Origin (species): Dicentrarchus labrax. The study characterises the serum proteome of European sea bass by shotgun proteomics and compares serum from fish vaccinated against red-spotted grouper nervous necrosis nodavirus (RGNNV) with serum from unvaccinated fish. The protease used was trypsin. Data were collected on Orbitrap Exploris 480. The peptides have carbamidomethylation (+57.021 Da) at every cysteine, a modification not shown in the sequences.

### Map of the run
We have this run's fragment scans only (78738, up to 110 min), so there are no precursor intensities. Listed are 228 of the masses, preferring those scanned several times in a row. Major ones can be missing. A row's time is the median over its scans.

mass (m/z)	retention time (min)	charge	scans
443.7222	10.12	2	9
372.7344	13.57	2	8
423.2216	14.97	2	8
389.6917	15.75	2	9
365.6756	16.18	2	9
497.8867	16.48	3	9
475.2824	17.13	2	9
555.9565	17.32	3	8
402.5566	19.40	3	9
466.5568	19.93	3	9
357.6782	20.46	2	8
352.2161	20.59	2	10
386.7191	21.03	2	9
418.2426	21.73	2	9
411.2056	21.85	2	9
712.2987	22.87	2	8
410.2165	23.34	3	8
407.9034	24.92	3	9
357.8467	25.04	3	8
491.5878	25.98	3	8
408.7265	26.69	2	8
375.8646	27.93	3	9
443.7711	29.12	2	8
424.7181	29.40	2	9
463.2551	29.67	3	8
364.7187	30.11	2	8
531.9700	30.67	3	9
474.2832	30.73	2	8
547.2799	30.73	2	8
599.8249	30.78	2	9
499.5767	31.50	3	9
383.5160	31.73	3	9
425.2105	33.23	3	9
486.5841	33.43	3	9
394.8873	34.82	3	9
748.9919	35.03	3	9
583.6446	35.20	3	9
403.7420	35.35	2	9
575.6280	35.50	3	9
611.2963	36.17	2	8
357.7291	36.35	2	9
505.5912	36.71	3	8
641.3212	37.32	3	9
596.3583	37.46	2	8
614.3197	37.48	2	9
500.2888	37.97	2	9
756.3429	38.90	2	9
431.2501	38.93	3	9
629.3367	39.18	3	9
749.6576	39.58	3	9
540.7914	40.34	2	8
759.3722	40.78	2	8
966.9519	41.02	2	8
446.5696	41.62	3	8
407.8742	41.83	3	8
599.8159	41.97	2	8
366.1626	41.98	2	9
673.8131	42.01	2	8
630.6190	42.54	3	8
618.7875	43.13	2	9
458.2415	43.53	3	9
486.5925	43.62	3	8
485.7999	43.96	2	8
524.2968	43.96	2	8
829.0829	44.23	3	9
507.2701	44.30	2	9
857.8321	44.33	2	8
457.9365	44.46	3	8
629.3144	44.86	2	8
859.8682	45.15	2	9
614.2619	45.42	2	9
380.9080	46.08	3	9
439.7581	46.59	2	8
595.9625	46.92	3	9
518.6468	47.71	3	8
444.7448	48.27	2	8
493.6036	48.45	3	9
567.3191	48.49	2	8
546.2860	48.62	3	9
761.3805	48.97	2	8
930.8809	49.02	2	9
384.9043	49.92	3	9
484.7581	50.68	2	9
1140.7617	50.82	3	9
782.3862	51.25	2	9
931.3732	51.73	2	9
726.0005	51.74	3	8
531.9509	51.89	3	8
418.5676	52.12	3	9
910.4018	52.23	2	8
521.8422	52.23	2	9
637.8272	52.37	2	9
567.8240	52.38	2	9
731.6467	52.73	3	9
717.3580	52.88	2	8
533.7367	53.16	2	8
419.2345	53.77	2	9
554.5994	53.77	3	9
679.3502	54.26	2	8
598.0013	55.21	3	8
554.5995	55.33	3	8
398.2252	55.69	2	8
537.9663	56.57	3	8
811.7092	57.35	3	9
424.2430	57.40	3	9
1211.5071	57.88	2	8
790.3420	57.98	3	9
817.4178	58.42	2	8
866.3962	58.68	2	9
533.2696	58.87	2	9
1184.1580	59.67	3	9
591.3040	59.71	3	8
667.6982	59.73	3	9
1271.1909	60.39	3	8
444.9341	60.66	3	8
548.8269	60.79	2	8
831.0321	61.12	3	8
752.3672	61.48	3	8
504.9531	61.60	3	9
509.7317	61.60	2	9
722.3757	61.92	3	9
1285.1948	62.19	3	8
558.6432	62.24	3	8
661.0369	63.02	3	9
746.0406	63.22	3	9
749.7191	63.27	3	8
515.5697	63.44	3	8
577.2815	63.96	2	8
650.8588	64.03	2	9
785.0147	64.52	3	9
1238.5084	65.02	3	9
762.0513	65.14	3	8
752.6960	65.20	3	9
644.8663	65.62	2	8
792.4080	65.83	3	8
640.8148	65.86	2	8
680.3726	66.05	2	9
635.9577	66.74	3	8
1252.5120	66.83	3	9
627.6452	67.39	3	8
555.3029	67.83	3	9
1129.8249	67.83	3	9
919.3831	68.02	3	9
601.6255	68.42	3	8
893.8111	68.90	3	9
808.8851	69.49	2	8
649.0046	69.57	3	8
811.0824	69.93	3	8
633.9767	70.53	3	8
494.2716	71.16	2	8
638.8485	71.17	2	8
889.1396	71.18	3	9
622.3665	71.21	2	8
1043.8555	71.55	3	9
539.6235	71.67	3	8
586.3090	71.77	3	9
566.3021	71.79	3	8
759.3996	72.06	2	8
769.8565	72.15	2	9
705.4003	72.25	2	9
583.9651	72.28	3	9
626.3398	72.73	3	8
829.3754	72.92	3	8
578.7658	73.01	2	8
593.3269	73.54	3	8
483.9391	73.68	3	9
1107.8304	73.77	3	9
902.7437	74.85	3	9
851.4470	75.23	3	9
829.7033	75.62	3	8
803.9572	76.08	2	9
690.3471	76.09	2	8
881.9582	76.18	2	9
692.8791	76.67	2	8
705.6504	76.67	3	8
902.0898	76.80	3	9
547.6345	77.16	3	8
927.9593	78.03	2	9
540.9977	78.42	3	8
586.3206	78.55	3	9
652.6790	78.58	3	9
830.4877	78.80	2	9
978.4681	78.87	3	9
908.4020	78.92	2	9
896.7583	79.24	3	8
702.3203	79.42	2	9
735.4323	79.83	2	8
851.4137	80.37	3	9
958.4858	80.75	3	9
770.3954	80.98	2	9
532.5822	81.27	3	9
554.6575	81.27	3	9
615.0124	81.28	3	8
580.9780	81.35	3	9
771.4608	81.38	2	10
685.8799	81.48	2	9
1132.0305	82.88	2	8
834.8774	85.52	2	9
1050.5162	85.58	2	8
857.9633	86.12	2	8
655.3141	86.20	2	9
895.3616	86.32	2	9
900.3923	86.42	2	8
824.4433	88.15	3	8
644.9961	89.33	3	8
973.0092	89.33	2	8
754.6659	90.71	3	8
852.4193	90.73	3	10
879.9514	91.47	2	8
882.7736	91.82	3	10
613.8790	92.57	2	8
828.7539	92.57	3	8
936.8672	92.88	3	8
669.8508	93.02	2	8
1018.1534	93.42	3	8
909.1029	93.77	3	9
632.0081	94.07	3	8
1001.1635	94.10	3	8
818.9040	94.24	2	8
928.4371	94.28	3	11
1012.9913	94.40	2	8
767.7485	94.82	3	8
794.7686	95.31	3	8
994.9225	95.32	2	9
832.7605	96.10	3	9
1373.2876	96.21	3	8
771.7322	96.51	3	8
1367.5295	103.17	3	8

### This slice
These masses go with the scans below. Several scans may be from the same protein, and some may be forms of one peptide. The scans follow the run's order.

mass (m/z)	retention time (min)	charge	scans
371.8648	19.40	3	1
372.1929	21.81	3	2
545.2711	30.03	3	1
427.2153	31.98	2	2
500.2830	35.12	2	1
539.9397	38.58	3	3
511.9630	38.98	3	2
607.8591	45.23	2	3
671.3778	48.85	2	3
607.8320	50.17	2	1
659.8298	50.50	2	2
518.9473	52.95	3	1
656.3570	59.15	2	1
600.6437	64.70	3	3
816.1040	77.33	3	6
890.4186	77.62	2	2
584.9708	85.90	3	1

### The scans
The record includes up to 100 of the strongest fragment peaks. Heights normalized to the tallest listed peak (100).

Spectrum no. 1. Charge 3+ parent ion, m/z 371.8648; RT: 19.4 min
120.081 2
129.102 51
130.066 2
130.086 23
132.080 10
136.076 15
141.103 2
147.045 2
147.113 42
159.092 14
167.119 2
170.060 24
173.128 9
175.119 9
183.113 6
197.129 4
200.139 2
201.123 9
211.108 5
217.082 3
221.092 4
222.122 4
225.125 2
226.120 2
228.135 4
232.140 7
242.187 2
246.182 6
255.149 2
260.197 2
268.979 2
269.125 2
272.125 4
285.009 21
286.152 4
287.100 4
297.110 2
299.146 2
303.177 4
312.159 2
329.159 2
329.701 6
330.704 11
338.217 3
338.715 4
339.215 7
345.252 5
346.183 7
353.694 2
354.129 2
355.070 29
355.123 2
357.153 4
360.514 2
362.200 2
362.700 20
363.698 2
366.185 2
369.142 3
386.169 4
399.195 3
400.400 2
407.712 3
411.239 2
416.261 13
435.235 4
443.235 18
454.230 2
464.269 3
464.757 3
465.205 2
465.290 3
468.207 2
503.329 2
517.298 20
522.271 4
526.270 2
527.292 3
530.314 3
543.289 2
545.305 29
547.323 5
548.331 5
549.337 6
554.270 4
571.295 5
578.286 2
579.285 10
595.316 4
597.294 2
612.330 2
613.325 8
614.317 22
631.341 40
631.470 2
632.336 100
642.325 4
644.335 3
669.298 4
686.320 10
Top candidate: WLKDQPNGR
Confidence: 90%
Could also be: none found
Interpreted peaks:
175.119,y1
232.140,y2
346.183,y3
443.235,y4
222.122,y4^2
571.295,y5
286.152,y5^2
686.320,y6
407.712,y7^2
543.289,b4
329.159,y3-17
554.270,y5-17
669.298,y6-17
399.195,y7-17^2
411.239,b3-17
526.270,b4-17
366.185,precursor-17^3
159.092,immonium W

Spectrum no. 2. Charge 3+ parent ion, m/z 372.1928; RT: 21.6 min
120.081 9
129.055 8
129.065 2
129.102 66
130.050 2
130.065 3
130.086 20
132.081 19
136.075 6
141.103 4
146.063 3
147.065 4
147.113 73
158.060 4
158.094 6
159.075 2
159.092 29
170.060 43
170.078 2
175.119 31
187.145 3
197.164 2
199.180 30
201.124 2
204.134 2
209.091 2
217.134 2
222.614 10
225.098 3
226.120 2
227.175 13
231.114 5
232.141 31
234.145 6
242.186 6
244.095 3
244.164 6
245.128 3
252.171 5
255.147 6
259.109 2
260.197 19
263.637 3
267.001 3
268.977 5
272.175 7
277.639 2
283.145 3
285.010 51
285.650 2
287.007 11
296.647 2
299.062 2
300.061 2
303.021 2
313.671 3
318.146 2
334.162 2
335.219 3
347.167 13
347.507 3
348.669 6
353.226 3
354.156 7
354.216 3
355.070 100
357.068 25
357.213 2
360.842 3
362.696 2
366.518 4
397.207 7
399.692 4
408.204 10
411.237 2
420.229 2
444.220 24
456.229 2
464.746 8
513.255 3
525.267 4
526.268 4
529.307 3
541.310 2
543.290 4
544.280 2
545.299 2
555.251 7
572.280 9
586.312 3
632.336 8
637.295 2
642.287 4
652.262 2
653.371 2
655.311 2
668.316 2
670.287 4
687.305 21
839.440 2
Against scan 1, the neutral mass is about 0.98 Da heavier. Recurring here: scan 1's b4, y1 and y2. Shifted by that mass, divided by the ion's charge: that scan's y3 to 347.167, y4 to 444.220, y4^2 to 222.614, y5 to 572.280, y6 to 687.305.
Top candidate: WLKDQPN[+0.9840]GR
Confidence: 99%
Could also be: none found
Interpreted peaks:
175.119,y1
232.141,y2
347.167,y3
444.220,y4
222.614,y4^2
572.280,y5
687.305,y6
408.204,y7^2
464.746,y8^2
543.290,b4
158.094,y1-17
555.251,y5-17
399.692,y7-17^2
456.229,y8-17^2
411.237,b3-17
526.268,b4-17
263.637,b4-17^2
272.175,a2
366.518,precursor-17^3
357.213,LKD internal
159.092,immonium W

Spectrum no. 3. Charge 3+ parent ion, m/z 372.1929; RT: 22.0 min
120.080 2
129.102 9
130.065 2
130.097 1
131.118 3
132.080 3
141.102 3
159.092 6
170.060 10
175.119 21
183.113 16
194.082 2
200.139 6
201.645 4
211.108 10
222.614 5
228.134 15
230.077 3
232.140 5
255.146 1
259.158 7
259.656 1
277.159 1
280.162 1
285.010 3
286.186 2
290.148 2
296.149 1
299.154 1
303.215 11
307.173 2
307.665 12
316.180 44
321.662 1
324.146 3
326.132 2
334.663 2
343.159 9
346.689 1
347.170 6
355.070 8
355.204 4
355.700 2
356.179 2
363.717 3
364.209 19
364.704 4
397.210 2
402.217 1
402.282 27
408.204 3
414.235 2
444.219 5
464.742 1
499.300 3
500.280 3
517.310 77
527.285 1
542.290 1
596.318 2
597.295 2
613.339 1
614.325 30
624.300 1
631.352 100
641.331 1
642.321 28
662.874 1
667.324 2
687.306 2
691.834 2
The same precursor as scan 2 and at about the same time. Recurring here: that scan's y1, y2, y3, y4, y4^2, y6, y7^2 and y8^2.
Top candidate: WLKDQPN[+0.9840]GR
Confidence: 90%
Could also be: none found
Interpreted peaks:
175.119,y1
232.140,y2
347.170,y3
444.219,y4
222.614,y4^2
687.306,y6
408.204,y7^2
464.742,y8^2
159.092,immonium W

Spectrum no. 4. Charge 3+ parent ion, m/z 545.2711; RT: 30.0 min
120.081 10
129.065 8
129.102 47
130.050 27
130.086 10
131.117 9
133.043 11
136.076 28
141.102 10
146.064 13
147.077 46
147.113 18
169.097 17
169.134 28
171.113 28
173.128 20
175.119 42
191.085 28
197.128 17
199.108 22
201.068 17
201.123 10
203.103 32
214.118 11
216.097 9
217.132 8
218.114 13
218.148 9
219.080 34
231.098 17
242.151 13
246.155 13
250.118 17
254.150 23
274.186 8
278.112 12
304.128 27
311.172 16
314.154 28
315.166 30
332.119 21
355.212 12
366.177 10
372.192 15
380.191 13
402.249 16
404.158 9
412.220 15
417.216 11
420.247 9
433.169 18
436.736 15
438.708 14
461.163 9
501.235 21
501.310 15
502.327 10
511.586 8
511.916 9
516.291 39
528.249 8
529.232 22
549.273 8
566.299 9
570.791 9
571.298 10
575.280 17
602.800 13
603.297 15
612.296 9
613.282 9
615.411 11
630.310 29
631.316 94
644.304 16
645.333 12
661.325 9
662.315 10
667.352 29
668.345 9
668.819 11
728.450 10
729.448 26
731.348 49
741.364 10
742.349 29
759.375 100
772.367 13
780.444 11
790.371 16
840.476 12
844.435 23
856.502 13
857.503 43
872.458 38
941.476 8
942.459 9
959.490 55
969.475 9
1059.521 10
Top candidate: TPVNYSQLTQM[+15.9949]HAK
Confidence: 99%
Could also be: none found
Interpreted peaks:
147.113,y1
218.148,y2
355.212,y3
630.310,y5
731.348,y6
366.177,y6^2
844.435,y7
1059.521,y9
668.819,y11^2
511.586,y13^3
199.108,b2
412.220,b4
575.280,b5
662.315,b6
790.371,b7
129.102,y1-18
130.086,y1-17
201.123,y2-17
613.282,y5-17
667.352,y6-64
602.800,y10-18^2
644.304,b6-18
772.367,b7-18
171.113,a2
136.076,immonium Y
511.916,y13^3+i
603.297,y10-18^2+i

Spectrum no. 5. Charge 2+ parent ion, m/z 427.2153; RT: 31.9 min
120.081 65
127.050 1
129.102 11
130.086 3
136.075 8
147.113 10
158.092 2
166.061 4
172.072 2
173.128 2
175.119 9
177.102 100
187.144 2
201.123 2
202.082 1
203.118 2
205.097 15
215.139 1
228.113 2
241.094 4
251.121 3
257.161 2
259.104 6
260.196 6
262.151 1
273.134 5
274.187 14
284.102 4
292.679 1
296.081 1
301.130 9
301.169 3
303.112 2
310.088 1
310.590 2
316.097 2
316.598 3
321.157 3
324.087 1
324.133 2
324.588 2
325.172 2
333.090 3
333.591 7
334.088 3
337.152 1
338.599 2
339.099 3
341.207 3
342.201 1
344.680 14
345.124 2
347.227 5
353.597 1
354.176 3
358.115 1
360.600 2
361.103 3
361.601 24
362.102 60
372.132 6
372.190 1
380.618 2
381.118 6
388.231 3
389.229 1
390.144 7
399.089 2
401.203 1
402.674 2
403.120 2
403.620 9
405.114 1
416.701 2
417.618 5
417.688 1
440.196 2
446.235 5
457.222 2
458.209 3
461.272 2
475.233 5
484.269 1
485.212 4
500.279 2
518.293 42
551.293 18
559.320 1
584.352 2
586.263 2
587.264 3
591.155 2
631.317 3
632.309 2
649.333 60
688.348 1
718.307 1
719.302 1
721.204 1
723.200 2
Top candidate: GFMGNSIK
Confidence: 99%
Could also be: none found
Interpreted peaks:
147.113,y1
260.196,y2
347.227,y3
461.272,y4
518.293,y5
649.333,y6
325.172,y6^2
205.097,b2
129.102,y1-18
130.086,y1-17
500.279,y5-18
631.317,y6-18
632.309,y6-17
177.102,a2
172.072,GN internal
173.128,SI-28 internal
201.123,SI internal
202.082,NS internal
241.094,GNS-18 internal
259.104,GNS internal
303.112,MGN internal
372.190,GNSI internal
390.144,MGNS internal
120.081,immonium F

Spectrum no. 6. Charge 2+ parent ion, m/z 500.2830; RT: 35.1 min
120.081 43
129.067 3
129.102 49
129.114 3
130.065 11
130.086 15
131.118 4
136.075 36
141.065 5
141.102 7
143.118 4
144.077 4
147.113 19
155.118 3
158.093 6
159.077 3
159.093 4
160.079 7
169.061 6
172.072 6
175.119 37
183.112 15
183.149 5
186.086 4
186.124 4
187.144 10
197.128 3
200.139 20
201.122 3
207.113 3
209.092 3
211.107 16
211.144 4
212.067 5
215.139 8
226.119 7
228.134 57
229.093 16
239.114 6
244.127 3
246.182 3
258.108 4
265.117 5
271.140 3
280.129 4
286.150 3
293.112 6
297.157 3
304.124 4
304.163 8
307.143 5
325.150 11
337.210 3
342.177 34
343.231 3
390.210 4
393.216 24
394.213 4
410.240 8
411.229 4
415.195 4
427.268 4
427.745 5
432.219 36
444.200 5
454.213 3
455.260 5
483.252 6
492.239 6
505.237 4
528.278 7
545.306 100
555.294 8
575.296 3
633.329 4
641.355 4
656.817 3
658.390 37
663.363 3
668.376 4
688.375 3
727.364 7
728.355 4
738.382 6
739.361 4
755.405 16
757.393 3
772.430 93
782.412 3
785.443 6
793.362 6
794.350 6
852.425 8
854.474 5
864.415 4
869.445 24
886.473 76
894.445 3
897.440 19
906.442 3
Top candidate: INNILQER
Confidence: 99%
Could also be: none found
Interpreted peaks:
175.119,y1
304.163,y2
432.219,y3
545.306,y4
658.390,y5
772.430,y6
886.473,y7
228.134,b2
342.177,b3
455.260,b4
158.093,y1-17
286.150,y2-18
415.195,y3-17
528.278,y4-17
641.355,y5-17
755.405,y6-17
869.445,y7-17
211.107,b2-17
325.150,b3-17
200.139,a2
427.268,a4
229.093,NN internal
258.108,QE internal
129.114,immonium R

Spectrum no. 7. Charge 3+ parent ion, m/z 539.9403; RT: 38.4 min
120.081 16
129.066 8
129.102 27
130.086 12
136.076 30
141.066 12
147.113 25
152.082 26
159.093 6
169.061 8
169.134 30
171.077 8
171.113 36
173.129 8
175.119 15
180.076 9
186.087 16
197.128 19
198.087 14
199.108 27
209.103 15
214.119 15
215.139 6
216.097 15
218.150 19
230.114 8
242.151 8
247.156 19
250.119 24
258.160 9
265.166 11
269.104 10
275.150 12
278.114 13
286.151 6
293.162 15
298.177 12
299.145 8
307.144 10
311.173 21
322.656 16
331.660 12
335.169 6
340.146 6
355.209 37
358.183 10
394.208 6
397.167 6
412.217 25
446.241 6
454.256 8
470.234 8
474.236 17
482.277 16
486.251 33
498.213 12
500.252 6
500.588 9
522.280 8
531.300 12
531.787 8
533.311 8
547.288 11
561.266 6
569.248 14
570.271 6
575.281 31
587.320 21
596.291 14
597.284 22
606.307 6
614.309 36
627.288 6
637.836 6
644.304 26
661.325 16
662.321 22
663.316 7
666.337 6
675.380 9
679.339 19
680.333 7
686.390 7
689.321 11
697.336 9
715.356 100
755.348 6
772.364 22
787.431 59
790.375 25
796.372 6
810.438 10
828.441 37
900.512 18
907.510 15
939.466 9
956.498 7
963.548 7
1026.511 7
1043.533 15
Relative to scan 4, this peptide measures about 15.99 Da lighter. The peaks in common include that scan's b2, b4, b5, b6, b7, y1, y2 and y3. Shifted by that mass, divided by the ion's charge: scan 4's y5 to 614.309, y6 to 715.356, y6^2 to 358.183, y7 to 828.441, y9 to 1043.533.
Top candidate: TPVNYSQLTQMHAK
Confidence: 98%
Could also be: none found
Interpreted peaks:
147.113,y1
218.150,y2
355.209,y3
486.251,y4
614.309,y5
715.356,y6
358.183,y6^2
828.441,y7
956.498,y8
1043.533,y9
199.108,b2
298.177,b3
412.217,b4
575.281,b5
662.321,b6
790.375,b7
129.102,y1-18
130.086,y1-17
597.284,y5-17
299.145,y5-17^2
810.438,y7-18
939.466,y8-17
1026.511,y9-17
394.208,b4-18
644.304,b6-18
772.364,b7-18
171.113,a2
547.288,a5
169.134,PV-28 internal
197.128,PV internal
198.087,SQ-18 internal
209.103,HA internal
214.119,VN internal
215.139,LT internal
216.097,SQ internal
230.114,TQ internal
242.151,QL internal
250.119,NY-28 internal
278.114,NY internal
311.173,PVN internal
340.146,MHA internal
397.167,QMH internal
474.236,PVNY internal
498.213,TQMH internal
561.266,PVNYS internal
136.076,immonium Y

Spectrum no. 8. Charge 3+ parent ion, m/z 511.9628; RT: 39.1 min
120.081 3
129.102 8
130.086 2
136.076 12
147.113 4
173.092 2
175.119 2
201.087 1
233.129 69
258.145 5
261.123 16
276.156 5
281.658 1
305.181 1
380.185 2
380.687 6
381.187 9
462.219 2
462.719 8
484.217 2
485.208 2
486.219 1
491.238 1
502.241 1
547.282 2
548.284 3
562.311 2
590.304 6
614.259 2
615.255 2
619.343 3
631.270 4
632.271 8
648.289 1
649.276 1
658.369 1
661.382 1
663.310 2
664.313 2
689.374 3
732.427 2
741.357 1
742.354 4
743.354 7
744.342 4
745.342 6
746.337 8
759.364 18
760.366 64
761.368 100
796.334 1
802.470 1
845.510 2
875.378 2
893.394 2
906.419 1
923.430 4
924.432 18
Top candidate: YRGNVVIITNVASK
Confidence: 90%
Could also be: none found
Interpreted peaks:
147.113,y1
305.181,y3
619.343,y6
732.427,y7
845.510,y8
491.238,b4
590.304,b5
689.374,b6
129.102,y1-18
130.086,y1-17
562.311,a5
661.382,a6
136.076,immonium Y

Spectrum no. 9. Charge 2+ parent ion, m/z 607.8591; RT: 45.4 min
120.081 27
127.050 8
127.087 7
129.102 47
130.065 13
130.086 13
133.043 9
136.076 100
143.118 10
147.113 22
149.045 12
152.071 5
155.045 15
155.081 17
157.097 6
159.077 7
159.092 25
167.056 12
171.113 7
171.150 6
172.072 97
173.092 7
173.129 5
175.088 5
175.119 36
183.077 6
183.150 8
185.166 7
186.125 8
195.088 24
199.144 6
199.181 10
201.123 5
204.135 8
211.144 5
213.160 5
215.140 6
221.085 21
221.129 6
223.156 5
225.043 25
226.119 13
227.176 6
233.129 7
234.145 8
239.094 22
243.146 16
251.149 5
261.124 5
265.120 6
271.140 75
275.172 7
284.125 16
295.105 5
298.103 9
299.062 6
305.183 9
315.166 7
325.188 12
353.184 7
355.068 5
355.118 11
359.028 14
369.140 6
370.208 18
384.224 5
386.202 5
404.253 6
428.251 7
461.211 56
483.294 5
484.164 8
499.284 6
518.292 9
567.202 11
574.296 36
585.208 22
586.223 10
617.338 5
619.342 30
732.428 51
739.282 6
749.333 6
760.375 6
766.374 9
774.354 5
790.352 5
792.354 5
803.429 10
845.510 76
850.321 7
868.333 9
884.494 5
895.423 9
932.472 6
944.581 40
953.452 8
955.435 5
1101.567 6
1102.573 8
Relative to scan 8, the neutral mass is about 319.16 Da lighter. Shared peaks include scan 8's y1, y3, y6, y7 and y8. Moved by the same mass: that scan's b4 to 172.072 (b2 here), b5 to 271.140 (b3 here), b6 to 370.208 (b4 here).
Top candidate: GNVVIITNVASK
Confidence: 99%
Could also be: none found
Interpreted peaks:
147.113,y1
234.145,y2
305.183,y3
404.253,y4
518.292,y5
619.342,y6
732.428,y7
845.510,y8
944.581,y9
172.072,b2
271.140,b3
370.208,b4
483.294,b5
129.102,y1-18
130.086,y1-17
155.045,b2-17
353.184,b4-17
243.146,a3
315.166,TNV internal
386.202,TNVA internal
428.251,ITNV internal

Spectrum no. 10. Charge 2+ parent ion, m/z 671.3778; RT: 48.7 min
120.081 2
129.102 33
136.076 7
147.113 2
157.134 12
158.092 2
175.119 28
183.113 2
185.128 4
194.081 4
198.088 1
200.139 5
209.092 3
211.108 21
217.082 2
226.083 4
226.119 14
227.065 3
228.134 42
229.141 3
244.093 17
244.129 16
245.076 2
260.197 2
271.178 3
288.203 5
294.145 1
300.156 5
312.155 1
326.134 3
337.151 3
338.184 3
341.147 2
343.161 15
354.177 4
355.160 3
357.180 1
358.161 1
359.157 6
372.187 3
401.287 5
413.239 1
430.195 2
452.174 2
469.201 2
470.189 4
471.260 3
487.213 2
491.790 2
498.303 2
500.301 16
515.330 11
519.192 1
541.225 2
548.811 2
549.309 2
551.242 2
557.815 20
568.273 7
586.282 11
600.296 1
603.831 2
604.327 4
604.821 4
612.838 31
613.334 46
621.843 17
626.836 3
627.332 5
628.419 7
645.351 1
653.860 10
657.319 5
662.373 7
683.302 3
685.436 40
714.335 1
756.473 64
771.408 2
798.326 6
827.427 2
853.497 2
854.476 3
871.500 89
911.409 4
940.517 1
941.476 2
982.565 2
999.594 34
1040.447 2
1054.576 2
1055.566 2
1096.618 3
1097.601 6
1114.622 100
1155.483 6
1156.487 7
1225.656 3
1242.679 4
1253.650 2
Top candidate: ETLQNQLINIR
Confidence: 60%
Could also be: ETQLNQLINIR (15%)
These differ by one swap of neighbours.
Interpreted peaks for the first candidate:
175.119,y1
288.203,y2
515.330,y4
628.419,y5
756.473,y6
586.282,b5
714.335,b6
827.427,b7
940.517,b8
158.092,y1-17
271.178,y2-17
498.303,y4-17
853.497,y7-17
568.273,b5-18
662.373,precursor-18^2

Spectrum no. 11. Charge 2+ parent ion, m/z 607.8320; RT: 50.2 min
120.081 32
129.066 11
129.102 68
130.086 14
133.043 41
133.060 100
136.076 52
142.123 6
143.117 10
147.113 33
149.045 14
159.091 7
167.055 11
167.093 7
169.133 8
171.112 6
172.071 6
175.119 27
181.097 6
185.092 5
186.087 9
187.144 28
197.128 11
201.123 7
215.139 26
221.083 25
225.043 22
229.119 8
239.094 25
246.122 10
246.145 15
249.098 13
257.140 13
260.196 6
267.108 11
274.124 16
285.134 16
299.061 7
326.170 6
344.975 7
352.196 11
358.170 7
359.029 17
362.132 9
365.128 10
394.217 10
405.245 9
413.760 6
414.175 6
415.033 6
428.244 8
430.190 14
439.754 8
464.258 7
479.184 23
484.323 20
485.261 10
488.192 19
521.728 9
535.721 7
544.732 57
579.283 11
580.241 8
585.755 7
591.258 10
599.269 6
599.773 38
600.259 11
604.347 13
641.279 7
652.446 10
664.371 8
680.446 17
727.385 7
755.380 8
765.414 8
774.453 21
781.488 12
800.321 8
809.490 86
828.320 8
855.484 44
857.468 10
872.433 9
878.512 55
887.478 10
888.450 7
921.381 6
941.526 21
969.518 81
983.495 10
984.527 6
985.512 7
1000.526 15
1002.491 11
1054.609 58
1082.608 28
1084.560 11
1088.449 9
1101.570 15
Top candidate: ITIRPVECLN
Confidence: 99%
Could also be: none found
Interpreted peaks:
133.060,y1
246.145,y2
1000.526,y8
1101.570,y9
215.139,b2
484.323,b4
680.446,b6
809.490,b7
405.245,b7^2
969.518,b8
485.261,b8^2
1082.608,b9
229.119,y2-17
983.495,y8-17
1084.560,y9-17
197.128,b2-18
187.144,a2
652.446,a6
781.488,a7
941.526,a8
1054.609,a9
326.170,PVE internal
133.043,immonium C(cam)

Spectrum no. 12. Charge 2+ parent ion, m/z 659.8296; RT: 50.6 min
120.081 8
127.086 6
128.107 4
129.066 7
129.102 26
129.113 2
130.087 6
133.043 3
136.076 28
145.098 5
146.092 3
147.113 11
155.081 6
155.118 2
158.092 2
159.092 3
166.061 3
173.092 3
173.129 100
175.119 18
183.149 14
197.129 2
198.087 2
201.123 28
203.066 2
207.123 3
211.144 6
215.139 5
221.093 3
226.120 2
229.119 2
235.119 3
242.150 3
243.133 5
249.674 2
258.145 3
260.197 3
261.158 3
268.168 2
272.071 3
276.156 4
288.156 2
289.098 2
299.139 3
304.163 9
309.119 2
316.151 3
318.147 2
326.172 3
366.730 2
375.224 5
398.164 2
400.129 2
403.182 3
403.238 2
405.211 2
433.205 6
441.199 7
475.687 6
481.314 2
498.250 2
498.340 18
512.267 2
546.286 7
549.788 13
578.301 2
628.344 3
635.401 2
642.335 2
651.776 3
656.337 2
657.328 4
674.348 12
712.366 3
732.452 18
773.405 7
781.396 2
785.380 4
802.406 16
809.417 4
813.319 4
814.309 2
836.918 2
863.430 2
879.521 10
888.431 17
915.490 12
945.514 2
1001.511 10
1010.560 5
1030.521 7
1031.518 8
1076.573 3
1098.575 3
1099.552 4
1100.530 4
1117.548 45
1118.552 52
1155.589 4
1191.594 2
Top candidate: YGPLDDPSVVEK
Confidence: 99%
Could also be: none found
Interpreted peaks:
147.113,y1
276.156,y2
375.224,y3
773.405,y7
888.431,y8
1001.511,y9
1098.575,y10
549.788,y10^2
1155.589,y11
578.301,y11^2
221.093,b2
318.147,b3
129.102,y1-18
130.087,y1-17
258.145,y2-18
136.076,immonium Y
Probable second peptide in the scan: QCQNWNHMFPHPIIR, charge 3, m/z 659.98; its peaks: y1 175.119, b2 289.098, y4 498.340, y5 635.401, y6 732.452, y7 879.521, y8 1010.560

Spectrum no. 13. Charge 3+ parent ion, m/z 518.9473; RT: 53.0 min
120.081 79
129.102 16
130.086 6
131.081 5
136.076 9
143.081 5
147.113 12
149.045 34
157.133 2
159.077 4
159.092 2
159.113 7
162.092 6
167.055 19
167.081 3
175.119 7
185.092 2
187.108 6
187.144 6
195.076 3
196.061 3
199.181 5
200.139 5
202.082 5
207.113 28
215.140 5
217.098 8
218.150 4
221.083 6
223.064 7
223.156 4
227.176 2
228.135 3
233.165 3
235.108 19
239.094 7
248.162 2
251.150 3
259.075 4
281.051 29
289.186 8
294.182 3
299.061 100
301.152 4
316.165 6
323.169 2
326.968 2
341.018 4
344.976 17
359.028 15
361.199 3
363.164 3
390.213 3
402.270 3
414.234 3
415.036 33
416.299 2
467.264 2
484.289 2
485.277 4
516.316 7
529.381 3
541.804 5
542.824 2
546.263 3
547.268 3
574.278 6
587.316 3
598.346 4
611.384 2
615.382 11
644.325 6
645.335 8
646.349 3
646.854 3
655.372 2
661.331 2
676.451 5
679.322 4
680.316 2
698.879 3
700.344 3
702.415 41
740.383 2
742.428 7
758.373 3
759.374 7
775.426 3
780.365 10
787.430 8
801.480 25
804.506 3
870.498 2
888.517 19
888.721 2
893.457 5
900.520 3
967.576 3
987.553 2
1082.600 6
Top candidate: ASSNIDYQFIIKR
Confidence: 99%
Could also be: none found
Interpreted peaks:
175.119,y1
416.299,y3
529.381,y4
676.451,y5
804.506,y6
967.576,y7
484.289,y7^2
1082.600,y8
541.804,y8^2
598.346,y9^2
655.372,y10^2
698.879,y11^2
159.077,b2
200.139,y3-17^2
646.854,y10-17^2
131.081,a2
120.081,immonium F
136.076,immonium Y
Probable second peptide in the scan: FSVSVNIAAK, charge 2, m/z 518.29; its peaks: y1 147.113, y2 218.150, b2 235.108, y3 289.186, y4 402.270, y5 516.316, y6 615.382, y7 702.415, y8 801.480, y9 888.517

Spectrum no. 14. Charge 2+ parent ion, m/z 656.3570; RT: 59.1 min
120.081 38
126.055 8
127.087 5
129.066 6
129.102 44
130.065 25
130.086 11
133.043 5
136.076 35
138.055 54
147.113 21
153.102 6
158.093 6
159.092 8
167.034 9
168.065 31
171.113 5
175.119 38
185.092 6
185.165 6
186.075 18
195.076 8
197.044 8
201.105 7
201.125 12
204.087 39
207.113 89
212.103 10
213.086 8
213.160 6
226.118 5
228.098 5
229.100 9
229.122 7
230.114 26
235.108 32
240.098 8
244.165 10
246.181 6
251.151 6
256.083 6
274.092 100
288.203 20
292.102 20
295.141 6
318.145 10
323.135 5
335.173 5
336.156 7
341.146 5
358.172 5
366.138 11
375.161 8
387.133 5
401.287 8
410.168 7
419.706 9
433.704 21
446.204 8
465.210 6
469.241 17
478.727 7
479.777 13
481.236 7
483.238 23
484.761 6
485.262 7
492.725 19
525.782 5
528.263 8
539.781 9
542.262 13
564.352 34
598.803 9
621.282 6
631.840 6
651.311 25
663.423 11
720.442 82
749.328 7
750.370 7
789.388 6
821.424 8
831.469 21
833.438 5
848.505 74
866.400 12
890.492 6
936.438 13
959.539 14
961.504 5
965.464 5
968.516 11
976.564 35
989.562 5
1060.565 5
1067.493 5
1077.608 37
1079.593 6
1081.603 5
Top candidate: SFTQQGVYILR
Confidence: 99%
Could also be: none found
Interpreted peaks:
175.119,y1
288.203,y2
401.287,y3
564.352,y4
663.423,y5
720.442,y6
848.505,y7
976.564,y8
1077.608,y9
235.108,b2
336.156,b3
158.093,y1-17
831.469,y7-17
959.539,y8-17
318.145,b3-18
446.204,b4-18
207.113,a2
358.172,TQQ internal
120.081,immonium F
136.076,immonium Y

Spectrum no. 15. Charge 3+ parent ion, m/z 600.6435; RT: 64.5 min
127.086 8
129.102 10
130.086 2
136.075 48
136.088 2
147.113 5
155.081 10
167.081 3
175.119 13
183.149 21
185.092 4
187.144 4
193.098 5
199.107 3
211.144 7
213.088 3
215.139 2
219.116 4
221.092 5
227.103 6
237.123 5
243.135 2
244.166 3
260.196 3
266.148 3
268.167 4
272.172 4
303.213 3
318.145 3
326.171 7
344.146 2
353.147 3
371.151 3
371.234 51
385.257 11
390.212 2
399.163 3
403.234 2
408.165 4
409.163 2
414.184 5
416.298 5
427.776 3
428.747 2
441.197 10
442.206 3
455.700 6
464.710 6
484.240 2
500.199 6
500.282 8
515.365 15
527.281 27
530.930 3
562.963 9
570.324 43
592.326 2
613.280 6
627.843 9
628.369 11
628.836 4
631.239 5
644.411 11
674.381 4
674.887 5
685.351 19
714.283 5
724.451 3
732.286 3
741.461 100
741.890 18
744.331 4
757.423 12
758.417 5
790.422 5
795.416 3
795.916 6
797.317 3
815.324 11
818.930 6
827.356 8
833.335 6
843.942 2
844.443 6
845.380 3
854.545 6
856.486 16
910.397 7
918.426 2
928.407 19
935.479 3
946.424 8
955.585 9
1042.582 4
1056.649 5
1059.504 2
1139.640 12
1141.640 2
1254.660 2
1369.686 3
Against scan 12, this peptide measures about 481.26 Da heavier. The peaks in common include that scan's b2 and b3. Shifted by that mass: scan 12's y1 to 628.369 (y5 here), y2 to 757.423 (y6 here), y3 to 856.486 (y7 here), y7 to 1254.660 (y11 here), y8 to 1369.686 (y12 here).
Top candidate: YGPLDDPSVVEKDLPR
Confidence: 99%
Could also be: none found
Interpreted peaks:
175.119,y1
272.172,y2
385.257,y3
500.282,y4
628.369,y5
757.423,y6
856.486,y7
428.747,y7^2
1042.582,y9
1139.640,y10
570.324,y10^2
1254.660,y11
627.843,y11^2
1369.686,y12
685.351,y12^2
741.890,y13^2
790.422,y14^2
527.281,y14^3
818.930,y15^2
221.092,b2
318.145,b3
827.356,b8-18
193.098,a2
326.171,PLD internal
344.146,LDD internal
441.197,PLDD internal
136.075,immonium Y
Probable second peptide in the scan: LPGSEEMTTLPEVLKR, charge 3, m/z 600.66; its peaks: b2 211.144, b3 268.167, y2 303.213, y3 416.298, b5 484.240, y4 515.365, b6 613.280, y5 644.411, y6 741.461, y7 854.545, b9 946.424, b10 1059.504

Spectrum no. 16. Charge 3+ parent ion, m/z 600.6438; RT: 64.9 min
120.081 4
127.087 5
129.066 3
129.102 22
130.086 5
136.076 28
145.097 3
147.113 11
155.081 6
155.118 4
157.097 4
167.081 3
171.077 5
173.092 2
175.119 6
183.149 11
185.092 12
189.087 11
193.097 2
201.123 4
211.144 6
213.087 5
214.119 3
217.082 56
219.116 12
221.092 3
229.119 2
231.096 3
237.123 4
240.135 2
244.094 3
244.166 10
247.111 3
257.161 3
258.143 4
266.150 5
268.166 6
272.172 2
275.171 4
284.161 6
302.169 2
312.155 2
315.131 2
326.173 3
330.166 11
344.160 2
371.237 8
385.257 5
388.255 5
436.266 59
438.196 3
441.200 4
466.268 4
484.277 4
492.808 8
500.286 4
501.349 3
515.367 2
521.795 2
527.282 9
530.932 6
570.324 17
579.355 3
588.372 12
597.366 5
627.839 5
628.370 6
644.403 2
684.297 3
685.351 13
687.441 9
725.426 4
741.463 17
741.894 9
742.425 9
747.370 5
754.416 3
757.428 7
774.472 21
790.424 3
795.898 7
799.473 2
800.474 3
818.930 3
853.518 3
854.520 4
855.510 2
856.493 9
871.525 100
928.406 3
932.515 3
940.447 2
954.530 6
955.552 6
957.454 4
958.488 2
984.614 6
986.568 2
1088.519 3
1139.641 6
Same precursor as scan 15 and at about the same time. Shared peaks include scan 15's y10, y10^2, y11^2, y12^2, y13^2, y14^2, y14^3 and y15^2.
Top candidate: YGPLDDPSVVEKDLPR
Confidence: 99%
Could also be: none found
Interpreted peaks:
175.119,y1
272.172,y2
385.257,y3
500.286,y4
628.370,y5
757.428,y6
856.493,y7
955.552,y8
521.795,y9^2
1139.641,y10
570.324,y10^2
627.839,y11^2
685.351,y12^2
741.894,y13^2
790.424,y14^2
527.282,y14^3
818.930,y15^2
221.092,b2
193.097,a2
136.076,immonium Y
Probable second peptide in the scan: TDLPSVSLLQK, charge 2, m/z 600.85; its peaks: y1 147.113, b2 217.082, y2 275.171, b3 330.166, y3 388.255, y5 588.372, y6 687.441, y7 774.472, y8 871.525, y9 984.614

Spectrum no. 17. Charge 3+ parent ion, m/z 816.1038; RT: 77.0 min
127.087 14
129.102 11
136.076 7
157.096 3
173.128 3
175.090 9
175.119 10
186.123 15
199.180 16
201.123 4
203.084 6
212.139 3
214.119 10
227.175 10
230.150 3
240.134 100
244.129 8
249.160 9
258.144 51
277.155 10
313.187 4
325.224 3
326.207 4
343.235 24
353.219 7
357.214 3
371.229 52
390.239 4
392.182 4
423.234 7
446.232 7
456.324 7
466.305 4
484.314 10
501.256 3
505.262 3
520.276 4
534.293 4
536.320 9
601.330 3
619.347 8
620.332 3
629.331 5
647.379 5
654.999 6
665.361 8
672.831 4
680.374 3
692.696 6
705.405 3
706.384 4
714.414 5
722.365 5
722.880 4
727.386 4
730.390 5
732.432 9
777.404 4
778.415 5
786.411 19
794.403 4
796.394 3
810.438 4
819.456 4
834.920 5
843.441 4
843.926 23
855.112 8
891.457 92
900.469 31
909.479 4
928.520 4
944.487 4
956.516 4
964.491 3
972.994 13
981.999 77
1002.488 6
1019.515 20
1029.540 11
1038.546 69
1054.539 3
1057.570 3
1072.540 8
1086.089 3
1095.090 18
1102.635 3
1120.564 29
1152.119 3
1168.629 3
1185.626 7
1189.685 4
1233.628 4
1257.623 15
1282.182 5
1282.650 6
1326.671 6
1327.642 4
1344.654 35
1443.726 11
Top candidate: GSLIIYLDKVSHTQPEEITFR
Confidence: 75%
Could also be: none found
Interpreted peaks:
175.119,y1
423.234,y3
536.320,y4
665.361,y5
794.403,y6
891.457,y7
446.232,y7^2
1019.515,y8
1120.564,y9
1257.623,y10
1344.654,y11
672.831,y11^2
1443.726,y12
722.365,y12^2
786.411,y13^2
843.926,y14^2
900.469,y15^2
981.999,y16^2
1038.546,y17^2
1095.090,y18^2
730.390,y18^3
258.144,b3
371.229,b4
484.314,b5
647.379,b6
1189.685,b11
1002.488,y8-17
501.256,y8-18^2
777.404,y13-18^2
834.920,y14-18^2
972.994,y16-18^2
1029.540,y17-18^2
240.134,b3-18
353.219,b4-18
466.305,b5-18
230.150,a3
343.235,a4
173.128,SL-28 internal
199.180,LI-28 internal
201.123,SL internal
227.175,LI internal
244.129,DK internal
249.160,IY-28 internal
277.155,IY internal
357.214,LDK internal
390.239,IIY internal
392.182,YLD internal
505.262,IYLD internal
520.276,YLDK internal
136.076,immonium Y

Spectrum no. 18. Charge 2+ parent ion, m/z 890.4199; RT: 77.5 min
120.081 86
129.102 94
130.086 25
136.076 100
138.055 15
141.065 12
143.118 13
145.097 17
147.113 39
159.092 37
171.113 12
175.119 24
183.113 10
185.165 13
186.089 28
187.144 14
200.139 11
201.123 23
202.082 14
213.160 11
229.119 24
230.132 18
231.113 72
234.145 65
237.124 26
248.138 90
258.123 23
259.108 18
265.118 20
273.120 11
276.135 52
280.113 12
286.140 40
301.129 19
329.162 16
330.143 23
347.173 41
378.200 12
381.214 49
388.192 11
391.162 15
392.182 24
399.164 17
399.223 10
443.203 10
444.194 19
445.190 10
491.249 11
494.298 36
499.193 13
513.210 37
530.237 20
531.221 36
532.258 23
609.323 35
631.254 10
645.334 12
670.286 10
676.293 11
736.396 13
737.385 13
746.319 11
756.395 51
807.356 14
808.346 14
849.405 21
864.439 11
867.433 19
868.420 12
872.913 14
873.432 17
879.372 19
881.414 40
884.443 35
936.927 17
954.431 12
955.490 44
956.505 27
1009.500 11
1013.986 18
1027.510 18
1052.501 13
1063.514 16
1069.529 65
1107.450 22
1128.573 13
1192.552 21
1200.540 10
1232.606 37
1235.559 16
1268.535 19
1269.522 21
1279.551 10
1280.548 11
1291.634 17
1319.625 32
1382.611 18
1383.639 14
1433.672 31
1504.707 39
Top candidate: QFANSYNAQFDLFSK
Confidence: 99%
Could also be: none found
Interpreted peaks:
147.113,y1
234.145,y2
381.214,y3
494.298,y4
609.323,y5
756.395,y6
884.443,y7
955.490,y8
1069.529,y9
1232.606,y10
1319.625,y11
1433.672,y12
1504.707,y13
276.135,b2
347.173,b3
129.102,y1-18
130.086,y1-17
867.433,y7-17
1052.501,y9-17
258.123,b2-18
259.108,b2-17
329.162,b3-18
330.143,b3-17
443.203,b4-18
444.194,b4-17
530.237,b5-18
531.221,b5-17
879.372,b8-17
1268.535,b11-18
1269.522,b11-17
1382.611,b12-17
248.138,a2
881.414,precursor-18^2
186.089,AN internal
201.123,DL-28 internal
202.082,NS internal
229.119,DL internal
273.120,ANS internal
391.162,QFD internal
120.081,immonium F
136.076,immonium Y

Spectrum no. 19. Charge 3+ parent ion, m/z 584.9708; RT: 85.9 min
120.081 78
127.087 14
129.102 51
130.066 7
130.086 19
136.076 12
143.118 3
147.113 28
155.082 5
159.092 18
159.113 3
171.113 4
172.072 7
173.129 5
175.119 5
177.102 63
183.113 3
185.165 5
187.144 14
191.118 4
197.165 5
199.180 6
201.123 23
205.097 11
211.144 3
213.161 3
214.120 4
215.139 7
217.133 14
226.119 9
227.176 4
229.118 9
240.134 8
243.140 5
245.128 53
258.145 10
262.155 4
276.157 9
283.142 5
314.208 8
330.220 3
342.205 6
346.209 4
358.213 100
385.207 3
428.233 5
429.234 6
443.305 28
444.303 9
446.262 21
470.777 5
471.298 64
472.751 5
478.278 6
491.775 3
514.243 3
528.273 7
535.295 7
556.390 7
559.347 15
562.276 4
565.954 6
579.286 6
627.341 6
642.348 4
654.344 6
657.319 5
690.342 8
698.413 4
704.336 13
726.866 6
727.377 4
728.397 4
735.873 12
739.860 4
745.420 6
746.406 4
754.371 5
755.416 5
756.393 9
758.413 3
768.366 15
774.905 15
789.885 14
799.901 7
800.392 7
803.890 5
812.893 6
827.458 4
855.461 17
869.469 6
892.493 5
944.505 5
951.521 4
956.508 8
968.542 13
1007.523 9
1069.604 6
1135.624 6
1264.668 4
Top candidate: GFGNLEKDFWLGLEK
Confidence: 99%
Could also be: none found
Interpreted peaks:
147.113,y1
276.157,y2
446.262,y4
559.347,y5
745.420,y6
892.493,y7
1007.523,y8
1135.624,y9
1264.668,y10
746.406,y12^2
774.905,y13^2
205.097,b2
803.890,b14^2
129.102,y1-18
130.086,y1-17
258.145,y2-18
130.066,y2-17^2
429.234,y4-17
728.397,y6-17
177.102,a2
579.286,precursor-17^3
120.081,immonium F
159.092,immonium W

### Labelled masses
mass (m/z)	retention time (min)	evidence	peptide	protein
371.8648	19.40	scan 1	WLKDQPNGR	Glutathione peroxidase (A0A8J9RWX6)
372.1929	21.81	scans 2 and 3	WLKDQPN[+0.9840]GR	Glutathione peroxidase (A0A8J9RWX6)
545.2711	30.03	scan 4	TPVNYSQLTQM[+15.9949]HAK	Glutathione peroxidase (A0A8J9RWX6)
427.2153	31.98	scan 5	GFMGNSIK	Glutathione peroxidase (A0A8J9RWX6)
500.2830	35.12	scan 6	INNILQER	angptl3
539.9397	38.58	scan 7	TPVNYSQLTQMHAK	Glutathione peroxidase (A0A8J9RWX6)
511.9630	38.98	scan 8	YRGNVVIITNVASK	Glutathione peroxidase (A0A8J9RWX6)
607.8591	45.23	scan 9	GNVVIITNVASK	Glutathione peroxidase (A0A8J9RWX6)
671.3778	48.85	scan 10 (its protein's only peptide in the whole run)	ETLQNQLINIR (uncertain)	Pleckstrin homology domain containing, family A member 6 (A0A8P4GAD5), if the peptide is right (rests on one peptide)
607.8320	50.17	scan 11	ITIRPVECLN	angptl3
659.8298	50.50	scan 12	YGPLDDPSVVEK	Glutathione peroxidase (A0A8J9RWX6)
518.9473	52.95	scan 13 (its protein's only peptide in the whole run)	ASSNIDYQFIIKR	Ig-like domain-containing protein (A0A8P4GEW4) (rests on one peptide)
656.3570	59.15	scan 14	SFTQQGVYILR	angptl3
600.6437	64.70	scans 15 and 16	YGPLDDPSVVEKDLPR	Glutathione peroxidase (A0A8J9RWX6)
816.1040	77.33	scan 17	GSLIIYLDKVSHTQPEEITFR (uncertain)	-
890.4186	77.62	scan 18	QFANSYNAQFDLFSK	Glutathione peroxidase (A0A8J9RWX6)
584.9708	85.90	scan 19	GFGNLEKDFWLGLEK	angptl3

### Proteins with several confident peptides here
- Scans 1, 2, 3, 4, 5, 7, 8, 9, 12, 15, 16 and 18: 8 peptides of Glutathione peroxidase (A0A8J9RWX6). These scans cover residues 53-66, 70-83, 112-126, 140-156 and 174-189 of its 191 residues.
- Scans 6, 11, 14 and 19: 4 peptides of Angiopoietin-like 3 (angptl3, A0A8C4IPL5). These scans cover residues 137-144, 317-331, 334-344 and 462-471 of its 471 residues.